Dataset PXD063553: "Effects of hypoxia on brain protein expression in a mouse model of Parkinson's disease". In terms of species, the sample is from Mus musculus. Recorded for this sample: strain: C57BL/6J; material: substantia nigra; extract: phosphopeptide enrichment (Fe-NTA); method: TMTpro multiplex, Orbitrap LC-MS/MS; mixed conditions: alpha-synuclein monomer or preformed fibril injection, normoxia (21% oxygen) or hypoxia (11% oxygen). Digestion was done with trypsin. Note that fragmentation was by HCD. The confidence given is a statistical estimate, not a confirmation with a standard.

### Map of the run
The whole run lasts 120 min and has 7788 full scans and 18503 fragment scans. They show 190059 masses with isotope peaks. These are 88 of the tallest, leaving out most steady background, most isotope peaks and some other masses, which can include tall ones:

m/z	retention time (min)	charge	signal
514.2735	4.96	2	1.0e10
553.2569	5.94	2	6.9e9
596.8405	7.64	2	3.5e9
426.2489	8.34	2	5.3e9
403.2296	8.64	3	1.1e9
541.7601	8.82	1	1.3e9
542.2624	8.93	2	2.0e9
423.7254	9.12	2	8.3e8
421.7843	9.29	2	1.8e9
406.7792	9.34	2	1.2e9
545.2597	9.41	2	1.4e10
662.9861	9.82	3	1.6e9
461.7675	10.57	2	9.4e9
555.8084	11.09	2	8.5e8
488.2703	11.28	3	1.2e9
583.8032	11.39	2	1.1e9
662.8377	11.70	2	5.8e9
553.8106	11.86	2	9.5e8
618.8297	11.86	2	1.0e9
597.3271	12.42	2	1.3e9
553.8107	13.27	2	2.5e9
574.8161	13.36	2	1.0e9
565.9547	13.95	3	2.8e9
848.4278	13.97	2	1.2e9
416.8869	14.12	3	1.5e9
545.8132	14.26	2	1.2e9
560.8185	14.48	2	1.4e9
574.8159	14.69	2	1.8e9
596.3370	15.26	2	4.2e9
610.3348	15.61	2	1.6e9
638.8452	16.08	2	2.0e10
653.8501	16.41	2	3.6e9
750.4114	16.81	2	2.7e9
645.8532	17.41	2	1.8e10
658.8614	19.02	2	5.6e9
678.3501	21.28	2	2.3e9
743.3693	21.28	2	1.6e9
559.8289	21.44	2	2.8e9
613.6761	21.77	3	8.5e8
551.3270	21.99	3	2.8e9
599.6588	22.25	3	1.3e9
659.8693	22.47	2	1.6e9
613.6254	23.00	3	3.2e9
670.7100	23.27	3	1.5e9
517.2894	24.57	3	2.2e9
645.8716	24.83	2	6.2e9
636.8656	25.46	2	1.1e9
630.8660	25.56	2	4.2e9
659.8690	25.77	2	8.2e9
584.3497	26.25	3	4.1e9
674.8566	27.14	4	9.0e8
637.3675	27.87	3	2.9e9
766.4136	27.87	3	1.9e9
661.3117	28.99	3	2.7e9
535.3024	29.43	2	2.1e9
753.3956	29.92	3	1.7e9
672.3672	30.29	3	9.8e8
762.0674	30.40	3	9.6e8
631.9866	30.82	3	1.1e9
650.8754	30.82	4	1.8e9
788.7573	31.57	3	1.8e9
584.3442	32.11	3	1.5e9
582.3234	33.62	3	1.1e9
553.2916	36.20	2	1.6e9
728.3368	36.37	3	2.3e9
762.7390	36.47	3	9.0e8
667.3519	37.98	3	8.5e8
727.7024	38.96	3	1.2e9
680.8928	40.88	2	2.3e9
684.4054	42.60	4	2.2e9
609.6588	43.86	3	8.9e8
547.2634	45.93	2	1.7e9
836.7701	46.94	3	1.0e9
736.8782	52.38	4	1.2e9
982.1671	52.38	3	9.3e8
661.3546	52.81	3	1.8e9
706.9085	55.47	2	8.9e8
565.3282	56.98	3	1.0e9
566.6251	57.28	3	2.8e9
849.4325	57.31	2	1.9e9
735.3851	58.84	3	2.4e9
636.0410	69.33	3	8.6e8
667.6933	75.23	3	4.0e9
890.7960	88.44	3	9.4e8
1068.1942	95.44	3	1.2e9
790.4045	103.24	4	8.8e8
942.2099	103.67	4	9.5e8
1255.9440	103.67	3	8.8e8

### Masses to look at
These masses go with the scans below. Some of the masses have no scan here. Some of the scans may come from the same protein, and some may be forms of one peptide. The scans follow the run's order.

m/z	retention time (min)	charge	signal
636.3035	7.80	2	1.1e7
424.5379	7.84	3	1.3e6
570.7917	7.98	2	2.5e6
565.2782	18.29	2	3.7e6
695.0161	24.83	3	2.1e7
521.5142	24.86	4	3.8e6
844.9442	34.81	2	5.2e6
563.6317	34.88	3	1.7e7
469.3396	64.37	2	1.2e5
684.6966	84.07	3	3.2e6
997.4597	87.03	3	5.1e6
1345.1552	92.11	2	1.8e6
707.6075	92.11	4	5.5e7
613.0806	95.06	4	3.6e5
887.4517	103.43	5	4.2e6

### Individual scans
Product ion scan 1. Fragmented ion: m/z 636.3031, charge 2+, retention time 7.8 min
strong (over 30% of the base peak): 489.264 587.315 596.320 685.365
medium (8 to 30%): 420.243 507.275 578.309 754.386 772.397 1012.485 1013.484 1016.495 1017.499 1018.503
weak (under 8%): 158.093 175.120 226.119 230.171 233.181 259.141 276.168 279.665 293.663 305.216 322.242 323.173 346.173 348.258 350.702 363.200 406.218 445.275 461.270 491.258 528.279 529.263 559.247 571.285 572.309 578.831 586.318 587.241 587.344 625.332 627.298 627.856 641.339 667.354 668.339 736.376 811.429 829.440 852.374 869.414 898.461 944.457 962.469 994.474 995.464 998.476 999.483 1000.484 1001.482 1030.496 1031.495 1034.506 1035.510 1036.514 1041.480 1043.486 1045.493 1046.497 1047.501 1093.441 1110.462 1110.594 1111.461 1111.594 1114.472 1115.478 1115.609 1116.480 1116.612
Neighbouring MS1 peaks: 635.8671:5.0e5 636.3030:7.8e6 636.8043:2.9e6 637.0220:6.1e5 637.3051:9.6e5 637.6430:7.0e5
What each peak is:
m/z 158.093: y1-NH3
m/z 175.120: y1
m/z 226.119: internal PQ
m/z 259.141: y2-NH3
m/z 276.168: y2
m/z 305.216: cleaved tag
m/z 323.173: internal PPQ
m/z 346.173: y3-NH3
m/z 363.200: y3
m/z 420.243: b1
m/z 489.264: b2-H3PO4
m/z 491.258: y4
m/z 559.247: a2
m/z 571.285: y5-NH3
m/z 586.318: b3-H3PO4
m/z 587.241: b2
m/z 587.315: precursor-H3PO4++
m/z 627.298: precursor-H2O++
m/z 667.354: y6-H2O
m/z 668.339: y6-NH3
m/z 685.365: y6
m/z 754.386: y7-H3PO4
m/z 811.429: b5-H3PO4
m/z 898.461: b6-H3PO4
Best match: [TMTpro]-DS[Phospho]PPQSTR [secure, 99%]
From: EH domain-binding protein 1 (Ehbp1, Q69ZW3)

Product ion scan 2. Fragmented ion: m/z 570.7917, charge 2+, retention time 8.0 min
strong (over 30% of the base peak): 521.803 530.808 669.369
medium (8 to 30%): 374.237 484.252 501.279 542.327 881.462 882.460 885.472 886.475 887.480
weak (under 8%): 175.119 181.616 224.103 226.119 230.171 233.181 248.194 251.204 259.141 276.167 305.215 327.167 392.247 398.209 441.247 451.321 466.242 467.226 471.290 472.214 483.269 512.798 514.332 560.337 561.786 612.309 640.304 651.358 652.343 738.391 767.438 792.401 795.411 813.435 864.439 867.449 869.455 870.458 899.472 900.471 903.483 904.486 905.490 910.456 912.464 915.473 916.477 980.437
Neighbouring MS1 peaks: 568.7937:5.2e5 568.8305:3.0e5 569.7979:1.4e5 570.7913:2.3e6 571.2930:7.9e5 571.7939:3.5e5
What each peak is:
m/z 175.119: y1
m/z 226.119: internal PQ
m/z 259.141: y2-NH3
m/z 276.167: y2
m/z 305.215: cleaved tag
m/z 327.167: internal PQT
m/z 471.290: b2-H3PO4
m/z 472.214: b1
m/z 483.269: y4-H2O
m/z 484.252: y4-NH3
m/z 501.279: y4
m/z 521.803: precursor-H3PO4++
m/z 542.327: b3-H3PO4
m/z 561.786: precursor-H2O++
m/z 612.309: a3
m/z 640.304: b3
m/z 651.358: y6-H2O
m/z 652.343: y6-NH3
m/z 669.369: y6
m/z 767.438: b5-H3PO4
Best match: [TMTpro]-S[Phospho]PAPQTR [secure, 99%]
From: A-type voltage-gated potassium channel KCND1 (Kcnd1, Q03719)

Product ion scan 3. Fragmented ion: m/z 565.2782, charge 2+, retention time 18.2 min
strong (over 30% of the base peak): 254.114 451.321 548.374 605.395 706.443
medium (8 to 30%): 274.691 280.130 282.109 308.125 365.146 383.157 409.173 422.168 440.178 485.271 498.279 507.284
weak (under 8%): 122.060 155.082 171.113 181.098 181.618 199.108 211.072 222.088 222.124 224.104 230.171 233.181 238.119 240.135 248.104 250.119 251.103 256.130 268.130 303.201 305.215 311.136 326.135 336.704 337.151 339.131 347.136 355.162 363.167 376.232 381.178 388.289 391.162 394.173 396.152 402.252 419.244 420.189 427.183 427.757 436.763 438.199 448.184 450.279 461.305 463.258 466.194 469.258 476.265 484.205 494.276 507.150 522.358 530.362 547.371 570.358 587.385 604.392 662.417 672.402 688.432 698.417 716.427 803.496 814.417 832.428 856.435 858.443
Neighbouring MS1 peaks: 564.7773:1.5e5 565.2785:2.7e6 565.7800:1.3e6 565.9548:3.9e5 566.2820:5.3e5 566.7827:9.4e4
What each peak is: none made
Best match: unassigned

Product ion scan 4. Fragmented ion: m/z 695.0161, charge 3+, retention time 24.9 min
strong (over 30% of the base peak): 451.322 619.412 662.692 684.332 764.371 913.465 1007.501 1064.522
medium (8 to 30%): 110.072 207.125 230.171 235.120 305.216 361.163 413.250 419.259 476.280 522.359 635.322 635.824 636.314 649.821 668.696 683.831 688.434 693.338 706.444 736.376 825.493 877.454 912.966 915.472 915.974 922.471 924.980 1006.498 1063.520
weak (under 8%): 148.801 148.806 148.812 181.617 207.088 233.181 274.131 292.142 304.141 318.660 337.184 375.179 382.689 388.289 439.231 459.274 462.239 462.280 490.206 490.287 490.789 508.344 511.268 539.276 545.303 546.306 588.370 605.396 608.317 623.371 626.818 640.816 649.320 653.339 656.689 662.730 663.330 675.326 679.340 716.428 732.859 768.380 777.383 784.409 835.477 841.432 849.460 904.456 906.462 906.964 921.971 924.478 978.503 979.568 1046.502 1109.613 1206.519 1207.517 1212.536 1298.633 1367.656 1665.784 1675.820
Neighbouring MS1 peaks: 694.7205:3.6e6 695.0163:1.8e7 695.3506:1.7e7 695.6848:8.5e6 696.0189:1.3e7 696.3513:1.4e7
What each peak is:
m/z 110.072: immonium H
m/z 292.142: internal GPH
m/z 305.216: cleaved tag
m/z 413.250: y5-H3PO4++
m/z 419.259: b1
m/z 451.322: y1
m/z 462.239: y5++
m/z 476.280: b2
m/z 490.287: y7-H3PO4++
m/z 490.789: y7-H3PO4++ M+1
m/z 522.359: y2
m/z 539.276: y7++
m/z 608.317: a3
m/z 619.412: y3
m/z 636.314: b3
m/z 649.320: b9++
m/z 683.831: b10-H3PO4++
m/z 688.434: y4-H3PO4
m/z 736.376: a4
m/z 764.371: b4
m/z 825.493: y5-H3PO4
m/z 849.460: a5
m/z 877.454: b5
m/z 978.503: a6
m/z 979.568: y7-H3PO4
m/z 1006.498: b6
m/z 1007.501: b6 M+1
m/z 1046.502: b7-NH3
m/z 1063.520: b7
m/z 1064.522: b7 M+1
Best match: [TMTpro]-NGC[Carbamidomethyl]QLEGPHS[Phospho]PAK[TMTpro] [secure, 99%]
From: Testis-specific Y-encoded-like protein 4 (Tspyl4, Q8VD63)

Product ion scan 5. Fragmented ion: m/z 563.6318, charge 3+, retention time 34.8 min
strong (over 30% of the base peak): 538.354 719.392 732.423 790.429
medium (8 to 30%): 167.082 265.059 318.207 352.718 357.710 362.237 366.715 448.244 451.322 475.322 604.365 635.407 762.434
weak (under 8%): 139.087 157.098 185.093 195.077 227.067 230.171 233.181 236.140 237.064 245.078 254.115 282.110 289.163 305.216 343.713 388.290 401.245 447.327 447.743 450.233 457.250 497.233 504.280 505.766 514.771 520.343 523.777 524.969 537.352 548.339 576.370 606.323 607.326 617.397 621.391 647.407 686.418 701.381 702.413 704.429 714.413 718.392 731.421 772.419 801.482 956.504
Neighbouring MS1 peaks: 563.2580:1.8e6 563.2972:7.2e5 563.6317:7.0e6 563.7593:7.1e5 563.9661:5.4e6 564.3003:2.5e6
What each peak is:
m/z 157.098: internal PS-CO
m/z 167.082: internal PS-H2O
m/z 185.093: internal PS
m/z 227.067: internal ED-H2O
m/z 237.064: internal PS[Phospho]-CO
m/z 245.078: internal ED
m/z 265.059: internal PS[Phospho]
m/z 305.216: cleaved tag
m/z 318.207: y3++
m/z 352.718: y4-H3PO4++
m/z 362.237: b1
m/z 401.245: y5-H3PO4++
m/z 447.327: a2
m/z 450.233: y5++
m/z 451.322: y1
m/z 475.322: b2
m/z 520.343: y2-H2O
m/z 538.354: y2
m/z 576.370: a3
m/z 604.365: b3
m/z 617.397: y3-H2O
m/z 635.407: y3
m/z 701.381: b4-H2O
m/z 704.429: y4-H3PO4
m/z 719.392: b4
m/z 762.434: a5
m/z 772.419: b5-H2O
m/z 790.429: b5
m/z 801.482: y5-H3PO4
m/z 956.504: b7-H3PO4
Best match: [TMTpro]-GLEDAPS[Phospho]PSK[TMTpro] [secure, 99%]
From: Testis-specific Y-encoded-like protein 4 (Tspyl4, Q8VD63)

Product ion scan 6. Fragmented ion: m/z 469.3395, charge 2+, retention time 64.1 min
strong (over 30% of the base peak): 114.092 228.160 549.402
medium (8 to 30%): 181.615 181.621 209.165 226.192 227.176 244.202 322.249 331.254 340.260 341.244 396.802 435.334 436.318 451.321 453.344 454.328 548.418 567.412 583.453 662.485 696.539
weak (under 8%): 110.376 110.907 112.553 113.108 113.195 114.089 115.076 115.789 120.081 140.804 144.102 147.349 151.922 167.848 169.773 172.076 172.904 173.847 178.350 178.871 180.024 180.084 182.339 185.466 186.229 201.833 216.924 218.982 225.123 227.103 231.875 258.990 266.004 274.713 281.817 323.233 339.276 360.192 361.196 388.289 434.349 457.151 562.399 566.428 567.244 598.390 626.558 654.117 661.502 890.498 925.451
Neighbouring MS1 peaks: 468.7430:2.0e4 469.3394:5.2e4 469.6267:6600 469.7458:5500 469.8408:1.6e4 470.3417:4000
What each peak is: none made
Best match: no confident match

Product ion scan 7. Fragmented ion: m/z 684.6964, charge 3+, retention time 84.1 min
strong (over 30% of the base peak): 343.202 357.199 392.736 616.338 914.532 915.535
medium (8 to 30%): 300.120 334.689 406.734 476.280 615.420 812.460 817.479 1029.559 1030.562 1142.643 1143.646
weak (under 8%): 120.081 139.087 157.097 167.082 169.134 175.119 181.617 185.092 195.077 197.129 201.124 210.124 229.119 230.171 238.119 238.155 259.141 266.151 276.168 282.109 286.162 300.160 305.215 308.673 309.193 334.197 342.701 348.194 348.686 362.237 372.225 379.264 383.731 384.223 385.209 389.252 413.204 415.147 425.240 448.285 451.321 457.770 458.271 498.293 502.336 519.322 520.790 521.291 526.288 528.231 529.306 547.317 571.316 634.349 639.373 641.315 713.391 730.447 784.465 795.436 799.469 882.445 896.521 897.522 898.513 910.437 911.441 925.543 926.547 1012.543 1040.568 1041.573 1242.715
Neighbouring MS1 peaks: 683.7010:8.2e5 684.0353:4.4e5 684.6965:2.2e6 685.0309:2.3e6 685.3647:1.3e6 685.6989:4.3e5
What each peak is:
m/z 175.119: y1
m/z 259.141: y2-NH3
m/z 276.168: y2
m/z 282.109: internal DPS-H2O
m/z 300.120: internal DPS
m/z 305.215: cleaved tag
m/z 362.237: b1
m/z 372.225: y3-NH3
m/z 389.252: y3
m/z 413.204: internal LDPS
m/z 415.147: internal DPSD
m/z 425.240: internal PVLD
m/z 448.285: a2
m/z 457.770: y8++
m/z 458.271: b2-H2O
m/z 476.280: b2
m/z 502.336: y4
m/z 519.322: a3
m/z 526.288: internal PSDLI
m/z 529.306: b3-H2O
m/z 547.317: b3
m/z 615.420: y5
m/z 616.338: b4-H3PO4
m/z 639.373: internal PSDLIL
m/z 713.391: b5-H3PO4
m/z 730.447: y6
m/z 799.469: y7-H2O
m/z 812.460: b6-H3PO4
m/z 817.479: y7
m/z 882.445: a6
m/z 896.521: y8-H2O
m/z 910.437: b6
m/z 911.441: b6 M+1
m/z 914.532: y8
m/z 925.543: b7-H3PO4
m/z 1029.559: y9
m/z 1040.568: b8-H3PO4
m/z 1041.573: b8-H3PO4 M+1
m/z 1142.643: y10
Best match: [TMTpro]-GNAS[Phospho]PVLDPSDLILTR [secure, 99%]
From: GPN-loop GTPase 1 (Gpn1, Q8VCE2)

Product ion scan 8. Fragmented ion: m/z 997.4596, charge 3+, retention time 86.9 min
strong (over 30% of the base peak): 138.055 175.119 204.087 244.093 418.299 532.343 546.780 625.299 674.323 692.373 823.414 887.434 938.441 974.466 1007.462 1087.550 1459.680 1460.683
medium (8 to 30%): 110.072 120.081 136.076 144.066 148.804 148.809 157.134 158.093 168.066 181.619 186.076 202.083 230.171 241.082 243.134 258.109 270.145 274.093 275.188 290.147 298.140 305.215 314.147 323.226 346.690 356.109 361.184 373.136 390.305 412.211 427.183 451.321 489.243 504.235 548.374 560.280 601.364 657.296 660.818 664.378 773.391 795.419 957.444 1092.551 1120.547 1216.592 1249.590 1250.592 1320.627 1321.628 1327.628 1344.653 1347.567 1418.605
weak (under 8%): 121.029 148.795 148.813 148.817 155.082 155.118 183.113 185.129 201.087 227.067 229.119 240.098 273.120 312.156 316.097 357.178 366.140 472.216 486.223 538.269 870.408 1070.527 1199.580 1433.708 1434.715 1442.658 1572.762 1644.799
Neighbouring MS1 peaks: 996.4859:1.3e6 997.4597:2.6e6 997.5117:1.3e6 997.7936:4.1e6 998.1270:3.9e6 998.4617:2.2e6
What each peak is:
m/z 157.134: internal AI-CO
m/z 158.093: y1-NH3
m/z 175.119: y1
m/z 185.129: internal AI
m/z 201.087: internal EA
m/z 202.083: internal SN
m/z 229.119: internal ID
m/z 240.098: internal QE-H2O
m/z 243.134: internal LE
m/z 244.093: internal DQ
m/z 258.109: internal QE
m/z 273.120: y2-NH3
m/z 290.147: y2
m/z 305.215: cleaved tag
m/z 314.147: internal NAQ
m/z 357.178: internal IDQ
m/z 361.184: y3
m/z 373.136: internal DQE
m/z 390.305: a1
m/z 418.299: b1
m/z 472.216: y4-NH3
m/z 486.223: internal IDQE
m/z 489.243: y4
m/z 532.343: b2
m/z 560.280: y5
m/z 657.296: y6-NH3
m/z 664.378: a3
m/z 674.323: y6
m/z 692.373: b3
m/z 773.391: y7
m/z 795.419: a4
m/z 823.414: b4
m/z 870.408: y8-NH3
m/z 887.434: y8
m/z 938.441: b5
m/z 957.444: y9-NH3
m/z 974.466: y9
m/z 1007.462: b6-H3PO4
m/z 1070.527: y10-NH3
m/z 1087.550: y10
m/z 1120.547: b7-H3PO4
m/z 1216.592: y11
m/z 1249.590: b8-H3PO4
m/z 1250.592: b8-H3PO4 M+1
m/z 1320.627: b9-H3PO4
m/z 1321.628: b9-H3PO4 M+1
m/z 1327.628: y12-NH3
m/z 1344.653: y12
m/z 1347.567: b8
m/z 1418.605: b9
m/z 1433.708: b10-H3PO4
m/z 1434.715: b10-H3PO4 M+1
m/z 1442.658: y13-NH3
m/z 1459.680: y13
m/z 1460.683: y13 M+1
m/z 1572.762: y14
Best match: [TMTpro]-INC[Carbamidomethyl]MDS[Phospho]LEAIDQELSNVNAQADR [secure, 99%]
From: Testis-specific Y-encoded-like protein 4 (Tspyl4, Q8VD63)

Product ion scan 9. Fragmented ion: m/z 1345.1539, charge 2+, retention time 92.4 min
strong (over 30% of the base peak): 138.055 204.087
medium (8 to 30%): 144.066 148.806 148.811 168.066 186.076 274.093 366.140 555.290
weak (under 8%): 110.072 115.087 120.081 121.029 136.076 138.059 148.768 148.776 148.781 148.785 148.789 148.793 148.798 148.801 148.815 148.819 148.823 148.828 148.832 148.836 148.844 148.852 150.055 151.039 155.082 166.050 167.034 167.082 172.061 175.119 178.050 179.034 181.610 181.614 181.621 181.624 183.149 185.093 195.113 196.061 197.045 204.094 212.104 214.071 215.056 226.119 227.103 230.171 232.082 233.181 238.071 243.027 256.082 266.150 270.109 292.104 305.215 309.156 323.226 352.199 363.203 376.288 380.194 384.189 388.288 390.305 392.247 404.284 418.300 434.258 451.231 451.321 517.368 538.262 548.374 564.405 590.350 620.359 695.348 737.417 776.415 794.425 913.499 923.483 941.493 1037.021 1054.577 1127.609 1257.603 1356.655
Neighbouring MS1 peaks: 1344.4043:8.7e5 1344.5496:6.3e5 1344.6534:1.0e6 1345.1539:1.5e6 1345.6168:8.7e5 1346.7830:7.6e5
What each peak is: none made
Best match: unassigned

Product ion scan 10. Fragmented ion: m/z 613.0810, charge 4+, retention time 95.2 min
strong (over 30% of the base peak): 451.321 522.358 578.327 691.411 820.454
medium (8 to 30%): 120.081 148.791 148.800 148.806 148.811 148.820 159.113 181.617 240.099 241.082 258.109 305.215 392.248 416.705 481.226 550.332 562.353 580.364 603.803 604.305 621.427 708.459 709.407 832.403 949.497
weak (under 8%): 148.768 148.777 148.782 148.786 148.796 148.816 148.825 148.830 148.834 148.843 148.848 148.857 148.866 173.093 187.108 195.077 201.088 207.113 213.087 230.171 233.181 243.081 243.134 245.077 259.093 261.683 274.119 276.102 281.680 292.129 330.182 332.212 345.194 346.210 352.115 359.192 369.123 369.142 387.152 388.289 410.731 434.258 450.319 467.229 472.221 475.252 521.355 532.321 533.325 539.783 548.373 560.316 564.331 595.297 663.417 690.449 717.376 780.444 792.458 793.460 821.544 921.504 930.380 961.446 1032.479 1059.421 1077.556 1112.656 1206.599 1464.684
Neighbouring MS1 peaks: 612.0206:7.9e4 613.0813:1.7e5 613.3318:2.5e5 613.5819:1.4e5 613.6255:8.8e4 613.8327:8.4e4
What each peak is:
m/z 120.081: immonium F
m/z 159.113: internal SV-CO
m/z 187.108: internal SV
m/z 240.099: internal EQ-H2O
m/z 241.082: internal EE-H2O
m/z 243.134: internal IE
m/z 258.109: internal EQ
m/z 259.093: internal EE
m/z 261.683: y2++
m/z 274.119: internal GSF-H2O
m/z 276.102: internal MGS
m/z 292.129: internal GSF
m/z 305.215: cleaved tag
m/z 369.142: internal EEQ-H2O
m/z 387.152: internal EEQ
m/z 392.248: b1
m/z 451.321: y1
m/z 522.358: y2
m/z 550.332: a2
m/z 560.316: b2-H2O
m/z 578.327: b2
m/z 621.427: y3
m/z 663.417: a3
m/z 690.449: y4-H2O
m/z 691.411: b3
m/z 708.459: y4
m/z 792.458: a4
m/z 820.454: b4
m/z 821.544: y5
m/z 921.504: a5
m/z 949.497: b5
m/z 1077.556: b6
m/z 1112.656: y8
m/z 1206.599: b7
Best match: [TMTpro]-SWIEEQEMGSFLSVAK[TMTpro] [secure, 99%]
From: Cytosol aminopeptidase (Lap3, Q9CPY7)

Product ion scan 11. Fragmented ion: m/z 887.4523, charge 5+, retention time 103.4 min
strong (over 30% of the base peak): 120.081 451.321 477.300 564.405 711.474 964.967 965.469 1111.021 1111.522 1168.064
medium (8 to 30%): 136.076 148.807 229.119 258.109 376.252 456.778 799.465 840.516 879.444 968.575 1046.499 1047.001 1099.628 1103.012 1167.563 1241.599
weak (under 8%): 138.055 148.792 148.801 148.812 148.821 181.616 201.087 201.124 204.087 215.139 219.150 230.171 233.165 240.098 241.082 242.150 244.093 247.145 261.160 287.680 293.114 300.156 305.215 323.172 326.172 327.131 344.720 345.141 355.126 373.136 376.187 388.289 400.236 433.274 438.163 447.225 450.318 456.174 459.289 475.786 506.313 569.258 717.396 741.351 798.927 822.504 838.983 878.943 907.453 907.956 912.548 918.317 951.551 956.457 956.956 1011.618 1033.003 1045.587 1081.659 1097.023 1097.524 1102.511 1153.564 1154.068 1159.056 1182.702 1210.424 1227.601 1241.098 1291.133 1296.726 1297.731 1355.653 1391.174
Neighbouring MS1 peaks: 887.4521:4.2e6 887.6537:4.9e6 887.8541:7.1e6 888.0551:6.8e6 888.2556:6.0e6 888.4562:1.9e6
What each peak is:
m/z 120.081: immonium F
m/z 136.076: immonium Y
m/z 201.087: internal EA
m/z 201.124: internal VE-CO
m/z 215.139: internal TL
m/z 219.150: internal FV-CO
m/z 229.119: internal VE
m/z 233.165: internal LF-CO
m/z 240.098: internal EQ-H2O
m/z 242.150: internal QI
m/z 244.093: internal QD
m/z 247.145: internal FV
m/z 258.109: internal EQ
m/z 261.160: internal LF
m/z 293.114: internal YE
m/z 300.156: internal VEA
m/z 305.215: cleaved tag
m/z 323.172: internal PPQ
m/z 327.131: internal QDT-H2O
m/z 345.141: internal QDT
m/z 355.126: internal EQD-H2O
m/z 373.136: internal EQD
m/z 376.187: internal FVE
m/z 376.252: b1
m/z 447.225: internal FVEA
m/z 451.321: y1
m/z 459.289: b2-H2O
m/z 475.786: y5-H2O++
m/z 477.300: b2
m/z 564.405: y2
m/z 711.474: y3
m/z 717.396: b11++
m/z 798.927: b12++
m/z 799.465: b5
m/z 822.504: y4-H2O
m/z 840.516: y4
m/z 878.943: b13++
m/z 879.444: b13++ M+1
m/z 907.453: b14++
m/z 907.956: b14++ M+1
m/z 912.548: b6
m/z 951.551: y5-NH3
m/z 956.457: b15-NH3++
m/z 956.956: b15-NH3++ M+1
m/z 964.967: b15++
m/z 965.469: b15++ M+1
m/z 968.575: y5
m/z 1011.618: b7
m/z 1046.499: b16++
m/z 1047.001: b16++ M+1
m/z 1081.659: y6
m/z 1102.511: b17-NH3++
m/z 1103.012: b17-NH3++ M+1
m/z 1111.021: b17++
m/z 1111.522: b17++ M+1
m/z 1159.056: b18-NH3++
m/z 1167.563: b18++
m/z 1168.064: b18++ M+1
m/z 1241.098: b19++
m/z 1241.599: b19++ M+1
m/z 1296.726: b10
m/z 1297.731: y8
Best match: [TMTpro]-ATPPQIVNGNHYC[Carbamidomethyl]GDYELFVEAVEQDTLQEFLK[TMTpro] [secure, 99%]
From: SH3 domain-binding glutamic acid-rich-like protein 3 (Sh3bgrl3, Q91VW3)

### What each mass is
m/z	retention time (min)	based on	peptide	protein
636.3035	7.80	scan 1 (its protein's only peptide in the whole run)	[TMTpro]-DS[Phospho]PPQSTR	Ehbp1 (rests on one peptide)
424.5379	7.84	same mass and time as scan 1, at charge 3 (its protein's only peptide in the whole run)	[TMTpro]-DS[Phospho]PPQSTR	Ehbp1 (rests on one peptide)
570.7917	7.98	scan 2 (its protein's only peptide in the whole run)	[TMTpro]-S[Phospho]PAPQTR	Kcnd1 (rests on one peptide)
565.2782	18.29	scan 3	unlabelled	-
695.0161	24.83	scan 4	[TMTpro]-NGC[Carbamidomethyl]QLEGPHS[Phospho]PAK[TMTpro]	Tspyl4
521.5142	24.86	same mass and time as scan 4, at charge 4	[TMTpro]-NGC[Carbamidomethyl]QLEGPHS[Phospho]PAK[TMTpro]	Tspyl4
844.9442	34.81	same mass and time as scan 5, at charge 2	[TMTpro]-GLEDAPS[Phospho]PSK[TMTpro]	Tspyl4
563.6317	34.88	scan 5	[TMTpro]-GLEDAPS[Phospho]PSK[TMTpro]	Tspyl4
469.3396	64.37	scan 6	unlabelled	-
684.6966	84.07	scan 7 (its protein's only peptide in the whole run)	[TMTpro]-GNAS[Phospho]PVLDPSDLILTR	Gpn1 (rests on one peptide)
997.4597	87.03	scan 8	[TMTpro]-INC[Carbamidomethyl]MDS[Phospho]LEAIDQELSNVNAQADR	Tspyl4
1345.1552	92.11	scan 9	unlabelled	-
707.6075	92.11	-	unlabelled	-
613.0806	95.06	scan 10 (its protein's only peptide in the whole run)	[TMTpro]-SWIEEQEMGSFLSVAK[TMTpro]	Lap3 (rests on one peptide)
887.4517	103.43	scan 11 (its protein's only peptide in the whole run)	[TMTpro]-ATPPQIVNGNHYC[Carbamidomethyl]GDYELFVEAVEQDTLQEFLK[TMTpro]	Sh3bgrl3 (rests on one peptide)

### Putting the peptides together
- Scans 4, 5 and 8: 3 peptides of Testis-specific Y-encoded-like protein 4 (Tspyl4, Q8VD63). These scans cover residues 81-90, 107-119 and 193-215 of its 406 residues.